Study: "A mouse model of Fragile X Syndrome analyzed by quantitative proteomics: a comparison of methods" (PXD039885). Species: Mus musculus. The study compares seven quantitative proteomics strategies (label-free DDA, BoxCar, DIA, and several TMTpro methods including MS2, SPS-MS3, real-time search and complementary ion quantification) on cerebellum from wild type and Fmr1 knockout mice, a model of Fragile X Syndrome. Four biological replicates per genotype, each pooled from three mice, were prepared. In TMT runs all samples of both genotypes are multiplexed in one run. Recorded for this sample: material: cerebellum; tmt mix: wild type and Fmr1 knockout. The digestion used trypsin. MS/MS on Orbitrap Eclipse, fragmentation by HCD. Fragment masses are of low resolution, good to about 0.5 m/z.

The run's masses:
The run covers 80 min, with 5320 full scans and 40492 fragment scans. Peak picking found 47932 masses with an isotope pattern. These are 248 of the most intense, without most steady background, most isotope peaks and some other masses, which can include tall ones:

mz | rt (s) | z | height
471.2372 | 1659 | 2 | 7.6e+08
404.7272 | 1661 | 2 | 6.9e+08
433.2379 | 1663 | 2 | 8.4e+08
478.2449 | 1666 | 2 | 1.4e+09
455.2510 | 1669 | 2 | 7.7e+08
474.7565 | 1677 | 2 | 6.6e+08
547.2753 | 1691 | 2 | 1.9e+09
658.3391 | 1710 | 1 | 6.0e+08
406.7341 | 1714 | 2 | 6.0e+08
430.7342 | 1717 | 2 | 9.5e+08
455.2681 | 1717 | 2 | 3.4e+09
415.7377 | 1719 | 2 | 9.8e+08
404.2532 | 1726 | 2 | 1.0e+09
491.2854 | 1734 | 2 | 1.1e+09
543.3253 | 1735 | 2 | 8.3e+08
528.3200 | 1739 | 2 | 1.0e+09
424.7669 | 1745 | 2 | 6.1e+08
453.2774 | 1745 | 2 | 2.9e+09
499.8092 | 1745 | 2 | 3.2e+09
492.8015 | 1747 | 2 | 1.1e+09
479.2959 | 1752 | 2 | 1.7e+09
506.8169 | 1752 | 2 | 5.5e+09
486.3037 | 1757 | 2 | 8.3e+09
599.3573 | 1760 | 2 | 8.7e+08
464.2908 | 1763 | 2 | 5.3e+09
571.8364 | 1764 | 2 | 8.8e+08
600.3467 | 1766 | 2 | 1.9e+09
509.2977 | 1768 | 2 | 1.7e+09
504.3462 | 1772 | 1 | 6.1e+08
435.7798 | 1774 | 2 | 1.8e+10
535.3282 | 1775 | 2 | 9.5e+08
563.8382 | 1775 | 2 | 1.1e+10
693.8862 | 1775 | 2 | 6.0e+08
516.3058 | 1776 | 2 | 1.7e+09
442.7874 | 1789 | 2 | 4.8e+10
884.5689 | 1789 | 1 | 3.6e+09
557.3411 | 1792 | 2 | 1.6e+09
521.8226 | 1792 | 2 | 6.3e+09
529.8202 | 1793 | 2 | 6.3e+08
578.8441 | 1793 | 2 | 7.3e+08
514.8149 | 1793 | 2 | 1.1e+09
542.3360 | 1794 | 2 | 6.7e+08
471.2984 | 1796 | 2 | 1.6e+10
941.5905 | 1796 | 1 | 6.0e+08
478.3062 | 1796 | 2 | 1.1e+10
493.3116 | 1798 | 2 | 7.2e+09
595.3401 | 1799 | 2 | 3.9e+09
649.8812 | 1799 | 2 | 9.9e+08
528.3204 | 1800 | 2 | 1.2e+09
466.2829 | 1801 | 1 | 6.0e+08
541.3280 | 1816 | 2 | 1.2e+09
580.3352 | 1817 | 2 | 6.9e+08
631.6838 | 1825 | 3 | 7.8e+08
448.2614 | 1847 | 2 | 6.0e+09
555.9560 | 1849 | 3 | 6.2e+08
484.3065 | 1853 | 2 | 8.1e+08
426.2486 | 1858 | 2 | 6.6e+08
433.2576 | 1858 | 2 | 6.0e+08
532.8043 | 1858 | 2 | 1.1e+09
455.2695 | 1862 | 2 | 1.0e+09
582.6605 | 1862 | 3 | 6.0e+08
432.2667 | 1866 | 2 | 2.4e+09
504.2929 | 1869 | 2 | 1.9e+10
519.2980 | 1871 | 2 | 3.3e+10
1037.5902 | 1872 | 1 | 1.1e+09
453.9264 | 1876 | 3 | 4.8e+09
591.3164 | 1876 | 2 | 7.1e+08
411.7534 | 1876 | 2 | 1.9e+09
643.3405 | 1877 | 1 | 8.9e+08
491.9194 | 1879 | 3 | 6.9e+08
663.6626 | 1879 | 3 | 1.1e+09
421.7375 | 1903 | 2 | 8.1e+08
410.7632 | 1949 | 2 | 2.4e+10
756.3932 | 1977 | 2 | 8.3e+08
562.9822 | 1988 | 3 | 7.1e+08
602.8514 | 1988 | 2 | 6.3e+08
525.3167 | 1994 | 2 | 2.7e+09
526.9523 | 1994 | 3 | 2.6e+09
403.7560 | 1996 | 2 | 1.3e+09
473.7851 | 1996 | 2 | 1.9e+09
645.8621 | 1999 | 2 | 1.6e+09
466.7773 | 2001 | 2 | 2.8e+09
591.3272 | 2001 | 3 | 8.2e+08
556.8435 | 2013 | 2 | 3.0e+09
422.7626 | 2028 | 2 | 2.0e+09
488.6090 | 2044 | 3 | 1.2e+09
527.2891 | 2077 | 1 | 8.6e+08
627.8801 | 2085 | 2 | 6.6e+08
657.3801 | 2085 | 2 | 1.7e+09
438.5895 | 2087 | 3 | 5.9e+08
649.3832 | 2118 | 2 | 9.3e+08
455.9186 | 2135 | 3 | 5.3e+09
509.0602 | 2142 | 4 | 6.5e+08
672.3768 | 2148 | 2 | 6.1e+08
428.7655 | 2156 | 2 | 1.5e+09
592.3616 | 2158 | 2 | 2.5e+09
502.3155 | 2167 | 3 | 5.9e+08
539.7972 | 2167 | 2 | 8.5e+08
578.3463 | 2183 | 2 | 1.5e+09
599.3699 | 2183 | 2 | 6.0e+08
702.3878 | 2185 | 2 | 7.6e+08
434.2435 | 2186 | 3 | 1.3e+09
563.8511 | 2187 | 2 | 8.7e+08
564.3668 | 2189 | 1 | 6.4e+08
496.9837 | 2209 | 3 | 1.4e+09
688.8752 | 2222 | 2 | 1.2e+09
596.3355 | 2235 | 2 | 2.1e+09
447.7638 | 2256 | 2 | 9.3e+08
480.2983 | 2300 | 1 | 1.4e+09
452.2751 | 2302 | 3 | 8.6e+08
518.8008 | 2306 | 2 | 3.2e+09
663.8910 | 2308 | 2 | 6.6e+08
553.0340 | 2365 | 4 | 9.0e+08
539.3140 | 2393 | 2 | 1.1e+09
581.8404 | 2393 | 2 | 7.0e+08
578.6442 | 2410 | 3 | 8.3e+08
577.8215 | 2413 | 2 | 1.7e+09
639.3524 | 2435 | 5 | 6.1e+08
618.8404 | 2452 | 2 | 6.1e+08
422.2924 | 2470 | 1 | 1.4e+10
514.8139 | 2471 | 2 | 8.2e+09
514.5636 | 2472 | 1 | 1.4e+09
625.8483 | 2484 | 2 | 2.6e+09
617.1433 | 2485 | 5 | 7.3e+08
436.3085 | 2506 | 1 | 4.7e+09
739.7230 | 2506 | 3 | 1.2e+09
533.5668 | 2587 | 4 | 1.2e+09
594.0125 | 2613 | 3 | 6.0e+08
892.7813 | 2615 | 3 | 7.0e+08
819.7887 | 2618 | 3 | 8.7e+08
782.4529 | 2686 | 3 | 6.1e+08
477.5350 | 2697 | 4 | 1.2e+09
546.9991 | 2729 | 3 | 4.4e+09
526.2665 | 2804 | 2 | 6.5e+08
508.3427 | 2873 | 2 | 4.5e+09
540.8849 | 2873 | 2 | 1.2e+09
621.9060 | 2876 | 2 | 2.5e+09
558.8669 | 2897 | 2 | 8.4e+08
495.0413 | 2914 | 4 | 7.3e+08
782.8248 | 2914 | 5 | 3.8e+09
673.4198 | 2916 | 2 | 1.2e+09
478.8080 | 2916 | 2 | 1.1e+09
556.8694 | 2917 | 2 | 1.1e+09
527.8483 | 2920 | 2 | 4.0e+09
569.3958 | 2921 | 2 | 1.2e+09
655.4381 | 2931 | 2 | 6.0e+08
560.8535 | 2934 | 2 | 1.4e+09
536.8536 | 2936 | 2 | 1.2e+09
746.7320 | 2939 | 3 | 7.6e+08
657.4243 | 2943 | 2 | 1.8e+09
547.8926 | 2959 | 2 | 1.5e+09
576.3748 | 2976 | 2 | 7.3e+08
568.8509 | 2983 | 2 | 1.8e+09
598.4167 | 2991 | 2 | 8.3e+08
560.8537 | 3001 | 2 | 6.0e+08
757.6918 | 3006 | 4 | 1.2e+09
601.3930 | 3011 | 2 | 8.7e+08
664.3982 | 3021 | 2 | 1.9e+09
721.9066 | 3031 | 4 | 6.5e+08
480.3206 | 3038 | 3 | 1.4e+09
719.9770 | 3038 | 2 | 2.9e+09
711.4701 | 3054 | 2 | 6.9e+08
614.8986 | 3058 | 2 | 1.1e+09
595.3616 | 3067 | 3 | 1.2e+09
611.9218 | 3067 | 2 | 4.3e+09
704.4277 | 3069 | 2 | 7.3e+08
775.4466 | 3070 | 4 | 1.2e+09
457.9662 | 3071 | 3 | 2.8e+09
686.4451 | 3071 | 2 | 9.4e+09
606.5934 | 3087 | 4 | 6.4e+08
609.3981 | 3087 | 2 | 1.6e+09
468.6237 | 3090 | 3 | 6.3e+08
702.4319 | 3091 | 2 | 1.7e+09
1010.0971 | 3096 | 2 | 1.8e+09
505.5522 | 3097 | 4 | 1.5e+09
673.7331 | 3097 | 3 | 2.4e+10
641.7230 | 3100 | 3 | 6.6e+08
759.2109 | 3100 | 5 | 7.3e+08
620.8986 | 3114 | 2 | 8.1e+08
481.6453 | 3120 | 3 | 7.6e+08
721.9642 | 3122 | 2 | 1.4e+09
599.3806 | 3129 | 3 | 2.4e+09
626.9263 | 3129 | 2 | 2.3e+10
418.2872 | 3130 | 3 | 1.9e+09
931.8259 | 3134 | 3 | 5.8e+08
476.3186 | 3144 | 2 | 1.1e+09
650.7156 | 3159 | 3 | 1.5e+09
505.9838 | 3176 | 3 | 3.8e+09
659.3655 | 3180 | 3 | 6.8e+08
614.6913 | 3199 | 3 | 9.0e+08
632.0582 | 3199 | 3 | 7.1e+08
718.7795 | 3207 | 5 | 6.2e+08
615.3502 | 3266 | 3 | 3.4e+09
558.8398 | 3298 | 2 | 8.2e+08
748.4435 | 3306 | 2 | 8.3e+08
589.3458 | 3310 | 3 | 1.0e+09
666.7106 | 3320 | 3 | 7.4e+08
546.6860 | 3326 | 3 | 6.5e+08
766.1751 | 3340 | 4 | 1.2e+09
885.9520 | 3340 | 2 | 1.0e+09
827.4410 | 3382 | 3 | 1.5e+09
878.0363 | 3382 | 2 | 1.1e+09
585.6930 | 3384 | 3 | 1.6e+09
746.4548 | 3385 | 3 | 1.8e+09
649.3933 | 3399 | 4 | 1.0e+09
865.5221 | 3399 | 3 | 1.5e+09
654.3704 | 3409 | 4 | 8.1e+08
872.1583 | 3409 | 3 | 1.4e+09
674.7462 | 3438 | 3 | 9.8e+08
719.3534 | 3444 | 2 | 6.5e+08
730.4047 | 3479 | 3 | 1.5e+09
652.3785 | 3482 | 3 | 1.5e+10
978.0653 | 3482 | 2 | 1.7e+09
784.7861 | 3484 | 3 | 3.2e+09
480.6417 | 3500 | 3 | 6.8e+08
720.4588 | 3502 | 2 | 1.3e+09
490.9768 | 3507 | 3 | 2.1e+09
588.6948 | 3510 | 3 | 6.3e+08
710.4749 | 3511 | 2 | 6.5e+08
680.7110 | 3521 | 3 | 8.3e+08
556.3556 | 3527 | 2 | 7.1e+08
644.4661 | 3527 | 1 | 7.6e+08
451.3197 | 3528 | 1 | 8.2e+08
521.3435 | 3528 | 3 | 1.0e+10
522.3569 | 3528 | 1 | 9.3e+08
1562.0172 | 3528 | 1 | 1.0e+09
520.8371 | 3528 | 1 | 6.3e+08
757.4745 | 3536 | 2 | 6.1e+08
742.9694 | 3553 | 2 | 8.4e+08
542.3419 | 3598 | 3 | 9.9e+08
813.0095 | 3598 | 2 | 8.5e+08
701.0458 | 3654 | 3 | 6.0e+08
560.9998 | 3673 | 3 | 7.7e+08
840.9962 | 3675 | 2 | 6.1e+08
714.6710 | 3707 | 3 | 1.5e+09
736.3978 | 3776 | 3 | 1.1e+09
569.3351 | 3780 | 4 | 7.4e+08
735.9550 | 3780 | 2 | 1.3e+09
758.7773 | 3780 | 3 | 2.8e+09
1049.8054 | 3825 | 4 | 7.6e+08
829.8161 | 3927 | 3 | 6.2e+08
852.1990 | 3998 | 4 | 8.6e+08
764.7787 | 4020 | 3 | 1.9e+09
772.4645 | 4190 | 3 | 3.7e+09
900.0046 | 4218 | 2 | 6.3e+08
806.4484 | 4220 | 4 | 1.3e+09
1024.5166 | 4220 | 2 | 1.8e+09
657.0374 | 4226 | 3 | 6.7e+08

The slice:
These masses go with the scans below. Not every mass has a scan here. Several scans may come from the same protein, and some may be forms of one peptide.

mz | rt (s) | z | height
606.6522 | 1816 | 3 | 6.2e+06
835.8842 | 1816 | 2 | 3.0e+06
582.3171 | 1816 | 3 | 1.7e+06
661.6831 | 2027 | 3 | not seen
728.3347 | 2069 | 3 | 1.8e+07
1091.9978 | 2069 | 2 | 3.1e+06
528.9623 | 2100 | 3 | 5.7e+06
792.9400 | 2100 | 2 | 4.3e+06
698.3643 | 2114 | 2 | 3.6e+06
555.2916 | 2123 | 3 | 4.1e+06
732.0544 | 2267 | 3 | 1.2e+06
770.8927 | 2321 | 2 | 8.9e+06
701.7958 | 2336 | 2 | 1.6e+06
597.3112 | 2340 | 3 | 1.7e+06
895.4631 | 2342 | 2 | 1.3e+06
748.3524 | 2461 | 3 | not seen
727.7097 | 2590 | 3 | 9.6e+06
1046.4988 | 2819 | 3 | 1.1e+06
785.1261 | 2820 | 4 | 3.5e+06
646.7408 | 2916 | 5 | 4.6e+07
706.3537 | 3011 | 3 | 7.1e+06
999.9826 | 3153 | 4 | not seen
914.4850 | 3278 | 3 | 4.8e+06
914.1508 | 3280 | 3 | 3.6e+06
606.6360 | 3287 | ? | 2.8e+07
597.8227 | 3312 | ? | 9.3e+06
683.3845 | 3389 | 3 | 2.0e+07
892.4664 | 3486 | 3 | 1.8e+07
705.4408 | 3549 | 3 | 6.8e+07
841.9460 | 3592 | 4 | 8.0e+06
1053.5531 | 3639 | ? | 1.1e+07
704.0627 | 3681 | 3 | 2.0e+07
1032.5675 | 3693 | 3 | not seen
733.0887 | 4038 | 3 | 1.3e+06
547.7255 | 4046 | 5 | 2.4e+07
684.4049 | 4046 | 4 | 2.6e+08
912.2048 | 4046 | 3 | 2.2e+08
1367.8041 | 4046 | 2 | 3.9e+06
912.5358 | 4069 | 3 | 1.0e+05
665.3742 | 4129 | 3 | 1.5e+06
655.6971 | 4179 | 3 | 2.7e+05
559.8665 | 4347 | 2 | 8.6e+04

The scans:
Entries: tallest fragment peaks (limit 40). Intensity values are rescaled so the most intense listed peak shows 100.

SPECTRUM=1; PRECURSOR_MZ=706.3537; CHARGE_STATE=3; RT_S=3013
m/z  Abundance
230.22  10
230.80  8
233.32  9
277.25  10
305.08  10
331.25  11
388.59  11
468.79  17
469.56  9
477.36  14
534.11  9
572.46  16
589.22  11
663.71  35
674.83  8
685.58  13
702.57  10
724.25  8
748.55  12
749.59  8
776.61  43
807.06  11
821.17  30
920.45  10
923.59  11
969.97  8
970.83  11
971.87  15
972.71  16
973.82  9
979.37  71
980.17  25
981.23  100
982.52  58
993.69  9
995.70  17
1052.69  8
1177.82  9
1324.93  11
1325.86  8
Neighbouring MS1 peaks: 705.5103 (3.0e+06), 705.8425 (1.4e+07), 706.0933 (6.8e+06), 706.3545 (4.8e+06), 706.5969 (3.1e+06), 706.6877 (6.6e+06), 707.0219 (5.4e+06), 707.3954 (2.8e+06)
Fragment ions: 331.25: y2, 230.80: y3^2, 702.57: y5, 468.79: y7^2, 821.17: y13^2, 477.36: b2, 663.71: b4, 776.61: b5, 923.59: b6, 1052.69: b7, 572.46: y4-NH3, 685.58: y5-NH3, 748.55: a5, 589.22: y4 or y9-H2O^2
Rank 1: (tmtpro)-GDEGIFEESFIEERR 0.99
Protein: Sorting nexin-12 (Snx12, O70493)

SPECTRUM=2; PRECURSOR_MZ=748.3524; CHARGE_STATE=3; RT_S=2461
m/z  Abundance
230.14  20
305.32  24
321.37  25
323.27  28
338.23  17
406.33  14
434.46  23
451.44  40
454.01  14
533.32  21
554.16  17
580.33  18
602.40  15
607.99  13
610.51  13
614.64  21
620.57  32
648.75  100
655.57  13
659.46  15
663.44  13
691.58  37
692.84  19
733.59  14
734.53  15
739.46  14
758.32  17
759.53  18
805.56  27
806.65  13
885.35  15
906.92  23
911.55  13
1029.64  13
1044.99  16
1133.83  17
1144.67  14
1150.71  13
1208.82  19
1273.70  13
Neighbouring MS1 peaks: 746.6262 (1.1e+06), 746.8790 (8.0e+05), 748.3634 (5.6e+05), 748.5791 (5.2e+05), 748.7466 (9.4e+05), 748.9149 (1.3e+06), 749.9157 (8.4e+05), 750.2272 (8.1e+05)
Fragment ions: 338.23: y2, 451.44: y3, 614.64: y4, 758.32: y6, 1208.82: y10, 434.46: b1, 533.32: b2, 620.57: b3, 691.58: b4, 805.56: b5, 1150.71: b8, 321.37: y2-NH3, 602.40: b3-H2O, 610.51: b9-H2O^2, 734.53: b11-H2O^2, 406.33: a1, 806.65: b5 13C
Rank 1: (tmtpro)-EVSANTEDSTM(ox)SGYLYR 0.99
Protein: FYVE, RhoGEF and PH domain-containing protein 6 (Fgd6, Q69ZL1)

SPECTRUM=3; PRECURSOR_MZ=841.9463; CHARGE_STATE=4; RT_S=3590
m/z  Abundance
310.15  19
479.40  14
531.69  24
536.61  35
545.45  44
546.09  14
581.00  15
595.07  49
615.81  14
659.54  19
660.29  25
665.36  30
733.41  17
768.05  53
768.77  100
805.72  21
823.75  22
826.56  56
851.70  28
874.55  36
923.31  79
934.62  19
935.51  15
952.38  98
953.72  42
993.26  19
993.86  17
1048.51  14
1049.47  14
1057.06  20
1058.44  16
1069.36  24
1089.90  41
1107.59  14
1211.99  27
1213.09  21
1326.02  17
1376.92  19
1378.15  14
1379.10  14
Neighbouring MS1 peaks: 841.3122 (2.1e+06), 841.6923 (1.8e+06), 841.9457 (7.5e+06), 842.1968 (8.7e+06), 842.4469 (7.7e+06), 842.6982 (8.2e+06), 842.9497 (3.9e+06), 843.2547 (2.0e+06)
Fragment ions: 1211.99: y8, 768.05: y11^2, 615.81: y14^3, 479.40: b2, 665.36: b3, 851.70: b4, 545.45: b6^2, 595.07: b7^2, 659.54: b8^2, 934.62: b5-H2O, 823.75: a4, 935.51: b5-H2O 13C, 1213.09: y8 13C
Rank 1: (tmtpro)-SSWWTHVEM(ox)GPPDPILGVTEAFK(tmtpro)R 0.90
Protein: Aspartate aminotransferase, mitochondrial (Got2, P05202)

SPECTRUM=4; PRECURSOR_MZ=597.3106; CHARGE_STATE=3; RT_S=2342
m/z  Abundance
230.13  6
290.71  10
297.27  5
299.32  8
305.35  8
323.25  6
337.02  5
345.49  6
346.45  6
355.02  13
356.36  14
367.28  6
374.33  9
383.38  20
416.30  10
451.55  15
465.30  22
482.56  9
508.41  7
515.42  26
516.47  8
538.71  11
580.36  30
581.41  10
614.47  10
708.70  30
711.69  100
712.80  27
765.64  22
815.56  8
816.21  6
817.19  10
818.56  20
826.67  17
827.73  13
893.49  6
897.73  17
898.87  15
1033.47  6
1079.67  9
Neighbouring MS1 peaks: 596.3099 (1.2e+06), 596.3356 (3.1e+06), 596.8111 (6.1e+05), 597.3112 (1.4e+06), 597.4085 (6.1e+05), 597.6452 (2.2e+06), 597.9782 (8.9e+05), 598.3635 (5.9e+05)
Fragment ions: 345.49: y3, 416.30: y4, 515.42: y5, 614.47: y6, 711.69: y7, 356.36: y7^2, 826.67: y8, 897.73: y9, 465.30: b1, 580.36: b2, 708.70: b3, 355.02: b3^2, 765.64: b4, 383.38: b4^2, 893.49: b5, 1079.67: b7, 516.47: y5 13C, 581.41: b2 13C, 712.80: y7 13C
Rank 1: (tmtpro)-C(cam)DQGQADPVVAVAR 0.99
Protein: Huntingtin (Htt, P42859)

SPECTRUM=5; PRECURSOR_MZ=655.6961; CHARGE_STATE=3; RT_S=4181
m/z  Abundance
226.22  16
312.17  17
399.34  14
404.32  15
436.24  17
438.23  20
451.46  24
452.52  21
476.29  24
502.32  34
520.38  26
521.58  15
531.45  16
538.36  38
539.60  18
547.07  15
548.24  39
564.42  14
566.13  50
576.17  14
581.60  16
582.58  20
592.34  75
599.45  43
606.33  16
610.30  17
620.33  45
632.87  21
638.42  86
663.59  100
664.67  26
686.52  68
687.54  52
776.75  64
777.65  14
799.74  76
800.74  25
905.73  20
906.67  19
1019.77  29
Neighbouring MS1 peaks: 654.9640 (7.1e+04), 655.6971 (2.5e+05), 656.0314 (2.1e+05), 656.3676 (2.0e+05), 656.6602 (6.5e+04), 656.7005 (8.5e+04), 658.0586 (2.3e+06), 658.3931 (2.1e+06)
Fragment ions: 502.32: y4, 599.45: y5, 686.52: y6, 799.74: y7, 663.59: b3, 776.75: b4, 905.73: b5, 1019.77: b6, 581.60: y5-H2O, 582.58: y5-NH3, 664.67: b3 13C, 777.65: b4 13C, 800.74: y7 13C
Rank 1: (tmtpro)-DWGIENFISPTLLR 0.99
Protein: FERM and PDZ domain-containing protein 1 (Frmpd1, A2AKB4)

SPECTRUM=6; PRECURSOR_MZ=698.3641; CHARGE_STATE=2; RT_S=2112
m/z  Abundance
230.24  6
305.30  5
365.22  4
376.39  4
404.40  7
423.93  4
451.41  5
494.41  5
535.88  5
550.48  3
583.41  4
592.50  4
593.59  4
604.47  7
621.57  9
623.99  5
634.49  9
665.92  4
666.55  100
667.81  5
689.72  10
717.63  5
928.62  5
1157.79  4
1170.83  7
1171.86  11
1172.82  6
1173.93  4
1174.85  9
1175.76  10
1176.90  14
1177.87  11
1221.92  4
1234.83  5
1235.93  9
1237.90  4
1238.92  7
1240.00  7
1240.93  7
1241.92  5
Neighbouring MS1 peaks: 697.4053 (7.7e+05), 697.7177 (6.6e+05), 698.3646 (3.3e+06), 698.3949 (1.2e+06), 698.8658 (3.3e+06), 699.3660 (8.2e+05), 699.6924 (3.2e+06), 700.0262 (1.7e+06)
Fragment ions: 604.47: b3, 717.63: b4, 1221.92: b8, 376.39: a1, 689.72: precursor-H2O^2
Rank 1: (tmtpro)-VAEIM(ox)QNDR 0.90
Protein: Protein phosphatase 1L (Ppm1l, Q8BHN0)

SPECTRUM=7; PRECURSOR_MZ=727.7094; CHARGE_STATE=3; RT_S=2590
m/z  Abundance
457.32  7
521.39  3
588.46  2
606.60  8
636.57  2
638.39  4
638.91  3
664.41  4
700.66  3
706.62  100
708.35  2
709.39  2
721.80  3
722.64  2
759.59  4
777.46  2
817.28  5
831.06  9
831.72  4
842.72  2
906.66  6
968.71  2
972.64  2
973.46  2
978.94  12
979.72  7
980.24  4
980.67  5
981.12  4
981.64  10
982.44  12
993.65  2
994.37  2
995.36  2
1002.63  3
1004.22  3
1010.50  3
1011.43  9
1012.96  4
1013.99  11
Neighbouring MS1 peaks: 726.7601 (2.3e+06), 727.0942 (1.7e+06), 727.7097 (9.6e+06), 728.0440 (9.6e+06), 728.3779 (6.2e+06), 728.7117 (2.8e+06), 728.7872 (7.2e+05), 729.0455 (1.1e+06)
Fragment ions: 521.39: y5, 638.39: y11^2, 664.41: b3, 906.66: b5, 831.06: b11^2, 1004.22: b15^2
Rank 1: (tmtpro)-ETELELREQLDM(ox)AGAR 0.90
Protein: Dynactin subunit 1 (Dctn1, O08788)

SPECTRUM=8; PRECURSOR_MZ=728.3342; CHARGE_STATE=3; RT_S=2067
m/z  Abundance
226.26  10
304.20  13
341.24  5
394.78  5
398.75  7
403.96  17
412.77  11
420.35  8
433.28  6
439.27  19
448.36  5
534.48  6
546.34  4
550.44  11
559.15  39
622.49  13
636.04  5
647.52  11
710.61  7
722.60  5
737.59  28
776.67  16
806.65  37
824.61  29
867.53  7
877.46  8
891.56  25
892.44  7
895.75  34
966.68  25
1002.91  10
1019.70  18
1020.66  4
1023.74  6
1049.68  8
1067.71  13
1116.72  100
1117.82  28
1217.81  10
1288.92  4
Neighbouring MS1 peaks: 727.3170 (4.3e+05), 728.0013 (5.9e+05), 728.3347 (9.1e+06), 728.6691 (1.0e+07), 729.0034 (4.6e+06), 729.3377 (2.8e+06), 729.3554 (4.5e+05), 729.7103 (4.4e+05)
Fragment ions: 304.20: y2, 433.28: y3, 647.52: y5, 776.67: y6, 891.56: y7, 1019.70: y8, 1116.72: y9, 559.15: y9^2, 1217.81: y10, 1288.92: y11, 420.35: b1, 622.49: b3, 737.59: b4, 824.61: b5, 895.75: b6, 966.68: b7, 1067.71: b8, 534.48: b8^2, 636.04: y11-H2O^2, 806.65: b5-H2O, 1049.68: b8-H2O, 722.60: precursor-H2O^3, 892.44: y7 13C, 1020.66: y8 13C, 1117.82: y9 13C
Rank 1: (tmtpro)-DSDDSAATPQDETIEER 0.99
Protein: Triple functional domain protein (Trio, Q0KL02)

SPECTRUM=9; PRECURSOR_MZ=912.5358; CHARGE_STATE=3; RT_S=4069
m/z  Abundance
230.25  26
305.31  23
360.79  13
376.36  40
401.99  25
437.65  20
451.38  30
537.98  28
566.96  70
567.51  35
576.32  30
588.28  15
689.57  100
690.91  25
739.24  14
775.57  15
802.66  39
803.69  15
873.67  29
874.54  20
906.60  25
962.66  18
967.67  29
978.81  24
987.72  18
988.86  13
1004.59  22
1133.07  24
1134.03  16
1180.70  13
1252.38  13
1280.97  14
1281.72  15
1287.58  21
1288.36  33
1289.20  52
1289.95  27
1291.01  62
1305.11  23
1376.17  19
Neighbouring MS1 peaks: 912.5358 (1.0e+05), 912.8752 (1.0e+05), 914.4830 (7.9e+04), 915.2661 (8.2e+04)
Fragment ions: 451.38: y1, 360.79: y3^2, 962.66: y5, 566.96: y7^2, 1305.11: y9, 739.24: y11^2, 376.36: b1, 576.32: b3, 689.57: b4, 802.66: b5, 401.99: b5^2, 873.67: b6, 987.72: b7, 906.60: precursor-H2O^3, 803.69: b5 13C, 874.54: b6 13C, 988.86: b7 13C
Rank 1: (tmtpro)-AAELIANSLATAGDGLIELRK(tmtpro) at M+1 0.95
Protein: Prohibitin 1 (Phb1, P67778)

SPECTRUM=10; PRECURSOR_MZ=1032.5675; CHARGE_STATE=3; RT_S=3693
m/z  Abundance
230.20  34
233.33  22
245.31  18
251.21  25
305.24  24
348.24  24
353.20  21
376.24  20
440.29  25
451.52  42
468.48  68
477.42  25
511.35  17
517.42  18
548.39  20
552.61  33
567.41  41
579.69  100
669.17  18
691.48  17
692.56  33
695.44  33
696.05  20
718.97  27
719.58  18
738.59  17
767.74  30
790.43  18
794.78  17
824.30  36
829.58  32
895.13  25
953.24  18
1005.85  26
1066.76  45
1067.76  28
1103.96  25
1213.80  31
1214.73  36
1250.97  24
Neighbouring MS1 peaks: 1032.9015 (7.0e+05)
Fragment ions: 451.52: y1, 579.69: y3, 692.56: y4, 829.58: y5, 468.48: b1, 567.41: b2, 695.44: b3, 1066.76: b6, 1213.80: b7, 1067.76: b6 13C
Rank 1: (tmtpro)-YVQQENFWIGPSSEALIHLGAK(tmtpro) 0.90
Protein: Inactive rhomboid protein 1 (Rhbdf1, Q6PIX5)

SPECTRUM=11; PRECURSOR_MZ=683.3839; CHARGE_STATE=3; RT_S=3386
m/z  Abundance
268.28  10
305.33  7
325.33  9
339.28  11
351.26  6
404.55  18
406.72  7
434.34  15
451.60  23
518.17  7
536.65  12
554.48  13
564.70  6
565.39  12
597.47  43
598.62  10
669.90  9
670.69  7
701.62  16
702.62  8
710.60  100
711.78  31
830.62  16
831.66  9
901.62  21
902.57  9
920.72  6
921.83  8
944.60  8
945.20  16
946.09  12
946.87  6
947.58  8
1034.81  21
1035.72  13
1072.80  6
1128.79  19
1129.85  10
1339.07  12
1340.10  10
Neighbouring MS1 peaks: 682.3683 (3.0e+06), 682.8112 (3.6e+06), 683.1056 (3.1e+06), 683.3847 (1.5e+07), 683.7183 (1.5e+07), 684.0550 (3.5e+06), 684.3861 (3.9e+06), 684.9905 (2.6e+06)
Fragment ions: 554.48: y2, 701.62: y3, 351.26: y3^2, 830.62: y4, 901.62: y5, 536.65: y7^2, 1128.79: y8, 669.90: y10^2, 434.34: b1, 597.47: b2, 710.60: b3, 404.55: b4^2, 920.72: b5, 1034.81: b7, 518.17: b7^2, 451.60: y1 or y5^2, 598.62: b2 13C, 702.62: y3 13C, 711.78: b3 13C, 831.66: y4 13C, 902.57: y5 13C, 1035.72: b7 13C
Rank 1: (tmtpro)-EYLPIGGLAEFCK(tmtpro) 0.99
Protein: Aspartate aminotransferase, mitochondrial (Got2, P05202)

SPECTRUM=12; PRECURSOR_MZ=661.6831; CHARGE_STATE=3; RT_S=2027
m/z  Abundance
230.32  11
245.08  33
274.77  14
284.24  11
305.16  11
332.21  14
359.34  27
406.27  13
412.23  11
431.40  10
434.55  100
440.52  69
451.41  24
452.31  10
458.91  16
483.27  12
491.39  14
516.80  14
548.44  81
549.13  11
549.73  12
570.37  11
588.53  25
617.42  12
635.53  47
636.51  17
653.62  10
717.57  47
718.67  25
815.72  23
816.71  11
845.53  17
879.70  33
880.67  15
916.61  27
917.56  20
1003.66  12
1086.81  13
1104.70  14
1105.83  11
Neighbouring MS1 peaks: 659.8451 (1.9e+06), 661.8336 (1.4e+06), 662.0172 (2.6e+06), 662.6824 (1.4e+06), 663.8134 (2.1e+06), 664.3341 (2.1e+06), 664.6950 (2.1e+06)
Fragment ions: 451.41: y1, 548.44: y2, 274.77: y2^2, 635.53: y3, 879.70: y5, 440.52: y5^2, 434.55: b1, 588.53: b3, 717.57: b4, 845.53: b5, 916.61: b6, 458.91: b6^2, 1003.66: b7, 1104.70: b8, 406.27: a1, 452.31: y1 13C, 636.51: y3 13C, 880.67: y5 13C, 1105.83: b8 13C
Rank 1: (tmtpro)-EPGEQASTPM(ox)SPK(tmtpro) 0.99
Protein: Huntingtin (Htt, P42859)

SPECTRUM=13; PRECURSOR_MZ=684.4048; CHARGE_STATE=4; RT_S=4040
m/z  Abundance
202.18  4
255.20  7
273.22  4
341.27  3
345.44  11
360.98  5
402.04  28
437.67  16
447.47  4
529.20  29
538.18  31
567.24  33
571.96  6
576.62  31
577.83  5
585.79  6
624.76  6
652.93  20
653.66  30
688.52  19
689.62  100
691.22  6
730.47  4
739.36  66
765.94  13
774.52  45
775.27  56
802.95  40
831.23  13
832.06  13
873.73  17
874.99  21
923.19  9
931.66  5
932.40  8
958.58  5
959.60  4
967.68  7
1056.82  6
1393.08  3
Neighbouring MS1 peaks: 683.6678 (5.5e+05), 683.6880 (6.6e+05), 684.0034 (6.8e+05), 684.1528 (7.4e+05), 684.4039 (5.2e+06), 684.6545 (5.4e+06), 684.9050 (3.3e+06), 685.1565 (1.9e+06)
Fragment ions: 360.98: y3^2, 567.24: y7^2, 624.76: y8^2, 652.93: y9^2, 688.52: y10^2, 739.36: y11^2, 774.52: y12^2, 874.99: y14^2, 931.66: y15^2, 447.47: b2, 576.62: b3, 689.62: b4, 345.44: b4^2, 802.95: b5, 402.04: b5^2, 873.73: b6, 437.67: b6^2, 538.18: b8^2, 765.94: y12-H2O^2, 1056.82: b8-H2O
Rank 1: (tmtpro)-AAELIANSLATAGDGLIELRK(tmtpro) 0.99
Protein: Prohibitin 1 (Phb1, P67778)

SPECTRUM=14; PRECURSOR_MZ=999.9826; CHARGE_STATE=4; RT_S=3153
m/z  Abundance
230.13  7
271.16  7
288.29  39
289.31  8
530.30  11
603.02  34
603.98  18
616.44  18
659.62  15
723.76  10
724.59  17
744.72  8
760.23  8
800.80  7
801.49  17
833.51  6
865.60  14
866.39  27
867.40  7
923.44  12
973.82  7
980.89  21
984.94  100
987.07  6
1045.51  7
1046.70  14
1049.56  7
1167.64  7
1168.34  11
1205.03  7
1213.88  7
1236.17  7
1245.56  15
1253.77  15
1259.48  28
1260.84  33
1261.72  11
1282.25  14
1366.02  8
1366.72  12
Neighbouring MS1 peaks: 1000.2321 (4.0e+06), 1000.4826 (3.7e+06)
Fragment ions: 288.29: y2, 530.30: y4, 1045.51: y8, 744.72: y12^2, 865.60: y14^2, 923.44: y15^2, 603.02: b8^2, 271.16: y2-NH3, 1213.88: y10-NH3, 659.62: y5 or b9^2
Rank 1: (tmtpro)-ELRETVGDLEAMNEM(ox)NDELQENARETELELR 0.45 or (tmtpro)-ELRETVGDLEAM(ox)NEMNDELQENARETELELR 0.45
Localization is not certain.
Protein: Dynactin subunit 1 (Dctn1, O08788)

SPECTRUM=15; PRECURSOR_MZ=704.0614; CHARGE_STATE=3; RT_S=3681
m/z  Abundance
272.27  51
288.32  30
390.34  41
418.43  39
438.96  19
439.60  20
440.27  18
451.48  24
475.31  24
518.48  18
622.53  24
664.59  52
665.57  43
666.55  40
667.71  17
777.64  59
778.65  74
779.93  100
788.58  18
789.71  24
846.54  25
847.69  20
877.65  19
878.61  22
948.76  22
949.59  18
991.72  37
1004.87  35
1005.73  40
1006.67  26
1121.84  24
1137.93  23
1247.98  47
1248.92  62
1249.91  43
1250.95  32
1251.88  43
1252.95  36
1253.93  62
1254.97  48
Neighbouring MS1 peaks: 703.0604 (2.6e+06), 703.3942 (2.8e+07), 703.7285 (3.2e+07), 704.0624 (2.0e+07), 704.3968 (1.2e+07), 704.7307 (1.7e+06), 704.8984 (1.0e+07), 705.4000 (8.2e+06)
Fragment ions: none made
Rank 1: unidentified

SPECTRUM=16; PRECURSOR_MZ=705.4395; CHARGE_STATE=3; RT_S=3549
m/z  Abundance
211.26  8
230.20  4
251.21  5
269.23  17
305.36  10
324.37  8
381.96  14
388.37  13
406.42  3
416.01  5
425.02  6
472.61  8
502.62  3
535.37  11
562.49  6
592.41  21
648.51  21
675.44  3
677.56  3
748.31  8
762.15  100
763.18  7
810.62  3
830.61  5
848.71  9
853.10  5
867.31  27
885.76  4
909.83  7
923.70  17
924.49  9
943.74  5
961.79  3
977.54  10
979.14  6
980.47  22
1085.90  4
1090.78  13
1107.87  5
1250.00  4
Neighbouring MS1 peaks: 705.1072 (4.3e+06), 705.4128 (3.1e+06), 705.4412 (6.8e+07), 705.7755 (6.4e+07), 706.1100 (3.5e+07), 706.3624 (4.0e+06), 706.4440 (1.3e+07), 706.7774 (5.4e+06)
Fragment ions: 269.23: y2, 592.41: y5, 677.56: y9^2, 406.42: b1, 535.37: b2, 648.51: b3, 848.71: b5, 961.79: b6, 1090.78: b7, 762.15: b8^2, 810.62: b9^2, 867.31: b10^2, 923.70: b11^2, 980.47: b12^2, 251.21: y2-H2O, 830.61: b5-H2O, 943.74: b6-H2O
Rank 1: (tmtpro)-TEILSLEK(tmtpro)PLLLH 0.99
Protein: NIF3-like protein 1 (Nif3l1, Q9EQ80)

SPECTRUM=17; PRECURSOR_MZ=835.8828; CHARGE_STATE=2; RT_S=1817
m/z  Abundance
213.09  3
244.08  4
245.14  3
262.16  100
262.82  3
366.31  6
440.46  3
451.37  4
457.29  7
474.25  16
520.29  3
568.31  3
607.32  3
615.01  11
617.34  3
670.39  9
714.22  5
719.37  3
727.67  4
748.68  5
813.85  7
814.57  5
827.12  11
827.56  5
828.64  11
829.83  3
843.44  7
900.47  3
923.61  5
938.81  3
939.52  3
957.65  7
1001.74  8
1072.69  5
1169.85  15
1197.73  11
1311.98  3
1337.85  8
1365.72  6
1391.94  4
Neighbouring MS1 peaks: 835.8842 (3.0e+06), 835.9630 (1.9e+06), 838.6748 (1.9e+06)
Fragment ions: 262.16: y2, 474.25: y4, 670.39: y6, 828.64: y8, 957.65: y9, 1072.69: y10, 615.01: y11^2, 843.44: b7, 900.47: b8, 1001.74: b9, 1197.73: b11, 457.29: y4-NH3, 939.52: y9-H2O, 827.12: precursor-H2O^2, 829.83: y8 13C
Rank 1: (ac)-SSPERDEGTPVPDSR 0.99
Protein: Testis-specific Y-encoded-like protein 1 (Tspyl1, O88852)

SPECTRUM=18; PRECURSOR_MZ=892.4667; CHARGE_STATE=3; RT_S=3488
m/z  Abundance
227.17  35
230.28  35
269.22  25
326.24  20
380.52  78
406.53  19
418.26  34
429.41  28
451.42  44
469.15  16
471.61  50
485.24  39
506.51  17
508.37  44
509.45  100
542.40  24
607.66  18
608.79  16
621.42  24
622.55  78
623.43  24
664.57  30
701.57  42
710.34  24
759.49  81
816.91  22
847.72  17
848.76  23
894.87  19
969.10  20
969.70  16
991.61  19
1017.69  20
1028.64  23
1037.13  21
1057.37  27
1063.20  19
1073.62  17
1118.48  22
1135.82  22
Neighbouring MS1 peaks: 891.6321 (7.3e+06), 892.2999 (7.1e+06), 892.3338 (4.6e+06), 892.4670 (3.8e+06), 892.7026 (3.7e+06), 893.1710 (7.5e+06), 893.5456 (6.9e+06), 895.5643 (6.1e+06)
Fragment ions: none made
Rank 1: no confident match

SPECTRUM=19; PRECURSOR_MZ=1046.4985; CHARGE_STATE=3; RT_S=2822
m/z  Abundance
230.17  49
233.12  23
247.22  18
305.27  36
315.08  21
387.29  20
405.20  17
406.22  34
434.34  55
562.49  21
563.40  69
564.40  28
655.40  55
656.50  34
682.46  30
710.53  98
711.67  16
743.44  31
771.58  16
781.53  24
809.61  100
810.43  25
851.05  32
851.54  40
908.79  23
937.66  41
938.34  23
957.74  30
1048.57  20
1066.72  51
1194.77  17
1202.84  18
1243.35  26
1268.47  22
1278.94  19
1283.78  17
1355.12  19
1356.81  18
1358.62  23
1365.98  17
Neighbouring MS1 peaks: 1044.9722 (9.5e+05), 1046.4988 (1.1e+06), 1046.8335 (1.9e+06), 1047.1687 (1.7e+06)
Fragment ions: 655.40: y5, 1202.84: y7, 1365.98: y8, 851.05: y11^2, 908.79: y12^2, 434.34: b1, 563.40: b2, 710.53: b3, 809.61: b4, 937.66: b5, 1066.72: b6, 1194.77: b8, 1048.57: b6-H2O, 682.46: a3, 781.53: a4, 564.40: b2 13C, 711.67: b3 13C, 810.43: b4 13C
Rank 1: (tmtpro)-EEFVQEGAQDAYTYK(tmtpro)DRDDYS 0.99
Protein: Vesicular glutamate transporter 2 (Slc17a6, Q8BLE7)

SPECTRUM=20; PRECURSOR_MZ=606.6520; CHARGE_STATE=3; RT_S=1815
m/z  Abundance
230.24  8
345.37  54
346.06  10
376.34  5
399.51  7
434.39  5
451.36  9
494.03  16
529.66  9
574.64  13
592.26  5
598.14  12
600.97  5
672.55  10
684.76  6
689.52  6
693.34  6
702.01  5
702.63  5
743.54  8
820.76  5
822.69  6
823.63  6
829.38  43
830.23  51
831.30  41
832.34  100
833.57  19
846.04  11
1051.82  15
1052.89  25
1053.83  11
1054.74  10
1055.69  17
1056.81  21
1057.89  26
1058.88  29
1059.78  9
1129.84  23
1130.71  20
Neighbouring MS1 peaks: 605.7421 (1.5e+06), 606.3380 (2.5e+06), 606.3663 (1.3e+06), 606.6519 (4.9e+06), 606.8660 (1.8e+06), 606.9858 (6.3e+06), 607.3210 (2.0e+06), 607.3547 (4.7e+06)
Fragment ions: 832.34: y10, 1058.88: y12, 1129.84: y13, 574.64: b2, 689.52: b3, 345.37: b3^2, 494.03: b6^2, 702.01: b12^2, 822.69: b15^2, 399.51: y4-NH3, 672.55: b3-NH3, 743.54: b4-NH3, 693.34: b12-H2O^2, 600.97: precursor-H2O^3, 1059.78: y12 13C, 1130.71: y13 13C
Rank 1: (tmtpro)-RLDAPEGGGGTSPSGR 0.90
Protein: Protocadherin 7 (Pcdh7, A0A0A6YY83)

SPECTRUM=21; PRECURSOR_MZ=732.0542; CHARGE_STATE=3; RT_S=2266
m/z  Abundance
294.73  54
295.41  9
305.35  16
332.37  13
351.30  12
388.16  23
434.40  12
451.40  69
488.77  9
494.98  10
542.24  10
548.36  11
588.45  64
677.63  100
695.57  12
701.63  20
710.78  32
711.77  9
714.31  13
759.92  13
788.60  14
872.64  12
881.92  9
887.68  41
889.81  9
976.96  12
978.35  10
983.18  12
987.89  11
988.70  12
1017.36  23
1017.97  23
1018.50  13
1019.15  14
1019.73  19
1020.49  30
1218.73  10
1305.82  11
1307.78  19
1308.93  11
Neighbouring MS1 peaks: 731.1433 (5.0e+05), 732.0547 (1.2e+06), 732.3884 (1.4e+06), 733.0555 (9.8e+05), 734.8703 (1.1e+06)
Fragment ions: 451.40: y1, 588.45: y2, 294.73: y2^2, 701.63: y3, 351.30: y3^2, 788.60: y4, 889.81: y5, 1307.78: y9, 710.78: y10^2, 434.40: b1, 548.36: b3, 677.63: b4, 887.68: b6, 988.70: b7, 494.98: b7^2, 1218.73: b9, 1305.82: b10, 1308.93: y9 13C
Rank 1: (tmtpro)-EGGEPITDDSTSLHK(tmtpro) 0.99
Protein: FYVE and coiled-coil domain-containing protein 1 (Fyco1, Q8VDC1)

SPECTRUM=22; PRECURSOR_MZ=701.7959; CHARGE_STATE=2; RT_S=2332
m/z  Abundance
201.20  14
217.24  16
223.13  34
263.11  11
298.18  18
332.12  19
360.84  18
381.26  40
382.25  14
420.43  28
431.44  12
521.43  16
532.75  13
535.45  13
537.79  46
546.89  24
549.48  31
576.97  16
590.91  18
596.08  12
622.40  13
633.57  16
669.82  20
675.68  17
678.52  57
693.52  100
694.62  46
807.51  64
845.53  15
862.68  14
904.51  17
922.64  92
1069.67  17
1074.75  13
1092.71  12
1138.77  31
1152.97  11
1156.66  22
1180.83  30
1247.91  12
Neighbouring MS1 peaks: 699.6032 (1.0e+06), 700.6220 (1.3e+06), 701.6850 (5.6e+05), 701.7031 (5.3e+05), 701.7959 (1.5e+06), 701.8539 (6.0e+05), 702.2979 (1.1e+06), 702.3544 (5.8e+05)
Fragment ions: 420.43: b1, 549.48: b2, 678.52: b3, 807.51: b4, 922.64: b5, 1069.67: b6, 1156.66: b7, 904.51: b5-H2O, 521.43: a2
Rank 1: (tmtpro)-DEEEDM(ox)SLD 0.99
Protein: Proteasomal ubiquitin receptor ADRM1 (Adrm1, Q9JKV1)

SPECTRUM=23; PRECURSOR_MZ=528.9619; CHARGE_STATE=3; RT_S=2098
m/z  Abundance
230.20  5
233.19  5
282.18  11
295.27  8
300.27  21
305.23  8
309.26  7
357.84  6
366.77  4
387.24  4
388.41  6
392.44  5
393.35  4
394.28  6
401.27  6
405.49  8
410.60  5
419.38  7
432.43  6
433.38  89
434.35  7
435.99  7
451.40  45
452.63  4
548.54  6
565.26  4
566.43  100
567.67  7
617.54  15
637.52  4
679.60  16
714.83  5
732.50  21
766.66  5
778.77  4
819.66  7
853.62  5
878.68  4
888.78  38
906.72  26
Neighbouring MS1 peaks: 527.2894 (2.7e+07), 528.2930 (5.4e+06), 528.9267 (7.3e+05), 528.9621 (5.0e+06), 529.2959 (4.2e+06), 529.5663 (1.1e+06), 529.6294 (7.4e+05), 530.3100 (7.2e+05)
Fragment ions: 451.40: y1, 566.43: y2, 679.60: y3, 766.66: y4, 853.62: y5, 433.38: b1, 617.54: b3, 732.50: b4, 366.77: b4^2, 819.66: b5, 906.72: b6, 548.54: y2-H2O, 357.84: b4-H2O^2, 405.49: a1, 434.35: b1 13C
Rank 1: (tmtpro)-QPSDSSIDK(tmtpro) 0.99
Protein: Huntingtin (Htt, P42859)

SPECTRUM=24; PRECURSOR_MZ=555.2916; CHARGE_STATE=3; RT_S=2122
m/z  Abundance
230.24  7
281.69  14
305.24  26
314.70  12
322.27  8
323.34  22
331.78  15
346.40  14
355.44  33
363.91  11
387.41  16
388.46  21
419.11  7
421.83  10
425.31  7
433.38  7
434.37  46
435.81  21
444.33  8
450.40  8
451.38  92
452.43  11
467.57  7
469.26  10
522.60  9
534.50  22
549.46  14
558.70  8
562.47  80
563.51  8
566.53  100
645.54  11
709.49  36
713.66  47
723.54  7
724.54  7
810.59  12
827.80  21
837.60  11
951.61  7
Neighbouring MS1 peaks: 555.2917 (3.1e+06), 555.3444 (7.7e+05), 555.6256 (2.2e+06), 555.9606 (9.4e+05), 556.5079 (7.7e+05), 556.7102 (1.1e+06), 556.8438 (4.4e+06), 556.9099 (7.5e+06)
Fragment ions: 451.38: y1, 566.53: y2, 713.66: y3, 434.37: b1, 562.47: b2, 709.49: b3, 355.44: b3^2, 837.60: b4, 951.61: b5, 433.38: y1-H2O, 810.59: y4-NH3, 467.57: b5-H2O^2, 534.50: a2, 452.43: y1 13C, 563.51: b2 13C
Rank 1: (tmtpro)-EQM(ox)QNFDK(tmtpro) 0.99
Protein: DENN domain-containing protein 5A (Dennd5a, Q6PAL8) (or a close relative)

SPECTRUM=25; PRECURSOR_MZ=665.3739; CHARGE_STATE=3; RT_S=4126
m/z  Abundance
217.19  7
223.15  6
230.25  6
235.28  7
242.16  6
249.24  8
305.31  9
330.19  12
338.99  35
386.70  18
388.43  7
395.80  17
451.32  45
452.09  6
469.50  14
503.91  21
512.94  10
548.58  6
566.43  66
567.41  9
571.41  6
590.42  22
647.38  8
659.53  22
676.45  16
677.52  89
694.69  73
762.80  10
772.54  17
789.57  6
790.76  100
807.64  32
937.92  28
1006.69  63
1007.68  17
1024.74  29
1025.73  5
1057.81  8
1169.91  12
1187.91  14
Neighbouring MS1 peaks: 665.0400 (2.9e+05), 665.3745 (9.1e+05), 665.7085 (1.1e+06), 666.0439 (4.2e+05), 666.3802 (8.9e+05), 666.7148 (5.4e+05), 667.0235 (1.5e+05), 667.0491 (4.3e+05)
Fragment ions: 451.32: y1, 566.43: y2, 694.69: y3, 807.64: y4, 1057.81: y6, 590.42: b3, 677.52: b4, 790.76: b5, 937.92: b6, 469.50: b6^2, 1024.74: b7, 512.94: b7^2, 1187.91: b8, 548.58: y2-H2O, 676.45: y3-H2O, 789.57: y4-H2O, 1006.69: b7-H2O, 503.91: b7-H2O^2, 772.54: b11^2 or b5-H2O, 567.41: y2 13C, 1007.68: b7-H2O 13C, 1025.73: b7 13C
Rank 1: (tmtpro)-GLDSLFSYLQDK(tmtpro) 0.99
Protein: Chromodomain Y-like protein 2 (Cdyl2, Q9D5D8)

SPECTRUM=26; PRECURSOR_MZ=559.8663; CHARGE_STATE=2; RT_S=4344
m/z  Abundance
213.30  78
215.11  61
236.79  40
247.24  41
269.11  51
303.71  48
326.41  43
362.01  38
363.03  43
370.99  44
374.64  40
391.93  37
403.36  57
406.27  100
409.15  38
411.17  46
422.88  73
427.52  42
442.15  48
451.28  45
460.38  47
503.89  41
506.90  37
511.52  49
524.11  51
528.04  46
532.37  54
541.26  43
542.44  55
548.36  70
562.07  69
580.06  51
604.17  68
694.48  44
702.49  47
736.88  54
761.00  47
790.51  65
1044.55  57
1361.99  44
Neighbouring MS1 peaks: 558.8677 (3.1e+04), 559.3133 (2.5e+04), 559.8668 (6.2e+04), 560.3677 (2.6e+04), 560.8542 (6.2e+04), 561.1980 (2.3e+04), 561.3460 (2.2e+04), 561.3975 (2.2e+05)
Fragment ions: none made
Rank 1: unassigned

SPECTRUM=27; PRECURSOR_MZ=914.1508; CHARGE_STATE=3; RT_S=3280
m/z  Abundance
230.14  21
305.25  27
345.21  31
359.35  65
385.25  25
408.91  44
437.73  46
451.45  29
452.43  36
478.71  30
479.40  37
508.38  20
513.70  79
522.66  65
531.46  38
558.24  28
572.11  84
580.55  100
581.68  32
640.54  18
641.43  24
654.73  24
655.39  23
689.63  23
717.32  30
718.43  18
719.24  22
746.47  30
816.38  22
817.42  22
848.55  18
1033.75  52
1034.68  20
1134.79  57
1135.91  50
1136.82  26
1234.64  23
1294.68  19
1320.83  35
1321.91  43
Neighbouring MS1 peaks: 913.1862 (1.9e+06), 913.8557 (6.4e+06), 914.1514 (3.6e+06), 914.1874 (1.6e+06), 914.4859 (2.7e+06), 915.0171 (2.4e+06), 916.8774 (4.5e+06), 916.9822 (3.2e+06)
Fragment ions: 385.25: y3, 1033.75: y9, 1134.79: y10, 1320.83: y12, 452.43: b1, 580.55: b2, 359.35: b3^2, 816.38: b4, 408.91: b4^2, 437.73: b5^2, 531.46: b7^2, 654.73: b9^2, 689.63: a3, 717.32: b3 or y13^2, 581.68: b2 13C, 1034.68: y9 13C, 1135.91: y10 13C
Rank 1: (tmtpro)-FQHVGTSVFLSVTGEQYGNPIR 0.99
Protein: Stromal cell-derived factor 2-like protein 1 (Sdf2l1, Q9ESP1)

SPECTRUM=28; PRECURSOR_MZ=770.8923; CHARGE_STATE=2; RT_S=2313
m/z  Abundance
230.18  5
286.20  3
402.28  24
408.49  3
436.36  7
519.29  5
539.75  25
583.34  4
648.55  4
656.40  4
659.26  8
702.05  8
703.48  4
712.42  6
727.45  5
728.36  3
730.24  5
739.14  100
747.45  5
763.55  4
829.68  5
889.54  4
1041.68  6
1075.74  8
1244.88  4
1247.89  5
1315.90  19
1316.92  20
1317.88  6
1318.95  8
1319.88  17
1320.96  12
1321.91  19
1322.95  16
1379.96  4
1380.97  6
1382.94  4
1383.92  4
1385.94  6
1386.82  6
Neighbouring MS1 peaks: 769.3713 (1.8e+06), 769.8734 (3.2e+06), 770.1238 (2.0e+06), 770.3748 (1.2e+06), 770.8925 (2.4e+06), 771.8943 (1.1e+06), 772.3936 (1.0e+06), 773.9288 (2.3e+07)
Fragment ions: 402.28: y3, 659.26: y6, 730.24: y7, 829.68: y8, 436.36: b1, 583.34: b2, 408.49: a1
Rank 1: (tmtpro)-MM(ox)EVAAADVQR 0.60 or (tmtpro)-M(ox)MEVAAADVQR 0.30
Localization is not certain.
Protein: Cytosolic non-specific dipeptidase (Cndp2, Q9D1A2)

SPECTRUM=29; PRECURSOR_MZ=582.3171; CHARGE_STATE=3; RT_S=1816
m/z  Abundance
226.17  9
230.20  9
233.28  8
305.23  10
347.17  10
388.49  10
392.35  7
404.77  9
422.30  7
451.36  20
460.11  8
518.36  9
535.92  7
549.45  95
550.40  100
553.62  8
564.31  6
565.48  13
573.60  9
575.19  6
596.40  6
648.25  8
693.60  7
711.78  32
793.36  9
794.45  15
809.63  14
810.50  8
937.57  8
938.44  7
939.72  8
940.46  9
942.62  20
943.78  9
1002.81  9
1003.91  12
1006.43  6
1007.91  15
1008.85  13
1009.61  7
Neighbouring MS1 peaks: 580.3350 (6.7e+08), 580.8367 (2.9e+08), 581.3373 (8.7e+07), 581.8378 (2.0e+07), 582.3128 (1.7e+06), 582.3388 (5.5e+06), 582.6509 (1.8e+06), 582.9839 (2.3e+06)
Fragment ions: none made
Rank 1: not identified

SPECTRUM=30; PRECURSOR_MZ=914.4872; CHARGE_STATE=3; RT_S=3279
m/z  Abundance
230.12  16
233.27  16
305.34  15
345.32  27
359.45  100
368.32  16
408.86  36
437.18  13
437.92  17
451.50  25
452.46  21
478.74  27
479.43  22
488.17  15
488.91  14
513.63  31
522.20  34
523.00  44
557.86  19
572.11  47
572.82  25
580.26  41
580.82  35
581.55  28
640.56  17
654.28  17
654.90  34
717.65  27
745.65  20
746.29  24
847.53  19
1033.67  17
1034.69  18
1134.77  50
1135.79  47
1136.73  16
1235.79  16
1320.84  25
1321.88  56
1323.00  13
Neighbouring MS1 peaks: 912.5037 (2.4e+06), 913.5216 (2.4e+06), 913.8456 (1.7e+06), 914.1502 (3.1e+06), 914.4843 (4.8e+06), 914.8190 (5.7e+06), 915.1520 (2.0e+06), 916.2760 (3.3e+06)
Fragment ions: 847.53: y7, 488.91: y8^2, 1033.67: y9, 1134.77: y10, 1320.84: y12, 580.26: b2, 359.45: b3^2, 408.86: b4^2, 488.17: b6^2, 368.32: y3-NH3, 745.65: b11-H2O^2, 717.65: b3 or y13^2
Rank 1: (tmtpro)-FQHVGTSVFLSVTGEQYGNPIR at M+1 0.99
Protein: Stromal cell-derived factor 2-like protein 1 (Sdf2l1, Q9ESP1)

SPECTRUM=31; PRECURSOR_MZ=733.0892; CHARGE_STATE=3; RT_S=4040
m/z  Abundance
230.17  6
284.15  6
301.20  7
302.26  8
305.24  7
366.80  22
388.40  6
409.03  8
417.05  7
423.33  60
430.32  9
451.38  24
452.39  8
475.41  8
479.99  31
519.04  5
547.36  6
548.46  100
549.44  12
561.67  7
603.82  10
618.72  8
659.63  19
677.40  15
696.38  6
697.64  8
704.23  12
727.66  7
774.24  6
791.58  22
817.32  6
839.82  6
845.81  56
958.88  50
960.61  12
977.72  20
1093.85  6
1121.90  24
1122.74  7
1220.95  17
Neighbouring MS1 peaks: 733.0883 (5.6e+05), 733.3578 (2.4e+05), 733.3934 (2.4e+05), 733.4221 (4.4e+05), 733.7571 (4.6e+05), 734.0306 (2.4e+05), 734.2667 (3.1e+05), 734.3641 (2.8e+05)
Fragment ions: 451.38: y1, 548.46: y2, 791.58: y4, 977.72: y5, 475.41: b2, 366.80: b4^2, 845.81: b5, 423.33: b5^2, 958.88: b6, 479.99: b6^2, 1121.90: b7, 561.67: b7^2, 1220.95: b8, 704.23: b9^2, 659.63: y3-H2O, 960.61: y5-NH3, 452.39: y1 13C, 549.44: y2 13C, 1122.74: b7 13C
Rank 1: (tmtpro)-GLQEILYVWNEPK(tmtpro) 0.99
Protein: Endosome/lysosome-associated apoptosis and autophagy regulator family member 2 (Elapor2, Q3UZV7)

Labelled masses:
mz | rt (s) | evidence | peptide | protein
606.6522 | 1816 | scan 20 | (tmtpro)-RLDAPEGGGGTSPSGR | Pcdh7
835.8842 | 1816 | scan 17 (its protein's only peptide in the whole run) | (ac)-SSPERDEGTPVPDSR | Tspyl1 (rests on one peptide)
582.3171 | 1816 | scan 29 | no label | -
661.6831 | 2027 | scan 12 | (tmtpro)-EPGEQASTPM(ox)SPK(tmtpro) | Htt
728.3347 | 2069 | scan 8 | (tmtpro)-DSDDSAATPQDETIEER | Trio
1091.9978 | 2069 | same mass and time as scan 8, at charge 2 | (tmtpro)-DSDDSAATPQDETIEER | Trio
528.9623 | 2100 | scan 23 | (tmtpro)-QPSDSSIDK(tmtpro) | Htt
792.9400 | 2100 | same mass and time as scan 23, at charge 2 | (tmtpro)-QPSDSSIDK(tmtpro) | Htt
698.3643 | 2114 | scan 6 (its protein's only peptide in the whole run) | (tmtpro)-VAEIM(ox)QNDR | Ppm1l (rests on one peptide)
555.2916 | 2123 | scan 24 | (tmtpro)-EQM(ox)QNFDK(tmtpro) | Dennd5a (or a close relative)
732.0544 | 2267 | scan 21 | (tmtpro)-EGGEPITDDSTSLHK(tmtpro) | Fyco1
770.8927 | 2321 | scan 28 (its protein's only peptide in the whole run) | (tmtpro)-MM(ox)EVAAADVQR (site uncertain) | Cndp2 (rests on one peptide)
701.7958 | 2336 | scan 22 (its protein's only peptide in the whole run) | (tmtpro)-DEEEDM(ox)SLD | Adrm1 (rests on one peptide)
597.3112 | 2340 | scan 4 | (tmtpro)-C(cam)DQGQADPVVAVAR | Htt
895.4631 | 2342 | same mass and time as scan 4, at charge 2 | (tmtpro)-C(cam)DQGQADPVVAVAR | Htt
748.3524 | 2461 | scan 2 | (tmtpro)-EVSANTEDSTM(ox)SGYLYR | Fgd6
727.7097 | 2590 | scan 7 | (tmtpro)-ETELELREQLDM(ox)AGAR | Dctn1
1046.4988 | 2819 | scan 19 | (tmtpro)-EEFVQEGAQDAYTYK(tmtpro)DRDDYS | Slc17a6
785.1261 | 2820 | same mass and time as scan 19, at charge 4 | (tmtpro)-EEFVQEGAQDAYTYK(tmtpro)DRDDYS | Slc17a6
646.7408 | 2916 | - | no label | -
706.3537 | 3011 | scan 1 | (tmtpro)-GDEGIFEESFIEERR | Snx12
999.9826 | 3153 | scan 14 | (tmtpro)-ELRETVGDLEAMNEM(ox)NDELQENARETELELR (site uncertain) | Dctn1
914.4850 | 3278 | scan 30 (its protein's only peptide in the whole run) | (tmtpro)-FQHVGTSVFLSVTGEQYGNPIR at M+1 | Sdf2l1 (rests on one peptide)
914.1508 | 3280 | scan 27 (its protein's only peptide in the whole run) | (tmtpro)-FQHVGTSVFLSVTGEQYGNPIR | Sdf2l1 (rests on one peptide)
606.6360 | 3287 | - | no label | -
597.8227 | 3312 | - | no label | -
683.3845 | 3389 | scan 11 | (tmtpro)-EYLPIGGLAEFCK(tmtpro) | Got2
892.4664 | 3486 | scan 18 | no label | -
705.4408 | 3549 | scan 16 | (tmtpro)-TEILSLEK(tmtpro)PLLLH | Nif3l1
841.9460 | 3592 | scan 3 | (tmtpro)-SSWWTHVEM(ox)GPPDPILGVTEAFK(tmtpro)R | Got2
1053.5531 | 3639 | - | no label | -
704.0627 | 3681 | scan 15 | no label | -
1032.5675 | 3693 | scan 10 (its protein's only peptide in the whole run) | (tmtpro)-YVQQENFWIGPSSEALIHLGAK(tmtpro) | Rhbdf1 (rests on one peptide)
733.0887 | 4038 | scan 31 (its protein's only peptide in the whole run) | (tmtpro)-GLQEILYVWNEPK(tmtpro) | Elapor2 (rests on one peptide)
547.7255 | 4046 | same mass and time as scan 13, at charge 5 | (tmtpro)-AAELIANSLATAGDGLIELRK(tmtpro) | Phb1
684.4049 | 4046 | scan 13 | (tmtpro)-AAELIANSLATAGDGLIELRK(tmtpro) | Phb1
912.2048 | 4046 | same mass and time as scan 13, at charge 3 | (tmtpro)-AAELIANSLATAGDGLIELRK(tmtpro) | Phb1
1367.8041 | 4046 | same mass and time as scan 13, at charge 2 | (tmtpro)-AAELIANSLATAGDGLIELRK(tmtpro) | Phb1
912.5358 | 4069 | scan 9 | (tmtpro)-AAELIANSLATAGDGLIELRK(tmtpro) at M+1 | Phb1
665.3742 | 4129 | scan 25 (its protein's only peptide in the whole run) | (tmtpro)-GLDSLFSYLQDK(tmtpro) | Cdyl2 (rests on one peptide)
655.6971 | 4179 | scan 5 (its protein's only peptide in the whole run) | (tmtpro)-DWGIENFISPTLLR | Frmpd1 (rests on one peptide)
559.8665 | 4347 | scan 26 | no label | -

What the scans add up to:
- Scans 3 and 11: 2 peptides of Aspartate aminotransferase, mitochondrial (Got2, P05202). These scans cover residues 30-53 and 95-107 of its 430 residues.
- Scans 4, 12 and 23: 3 peptides of Huntingtin (Htt, P42859). These scans cover residues 618-626, 922-935 and 1169-1181 of its 3119 residues.
- Scans 7 and 14: 2 peptides of Dynactin subunit 1 (Dctn1, O08788). These scans cover residues 456-495 of its 1281 residues.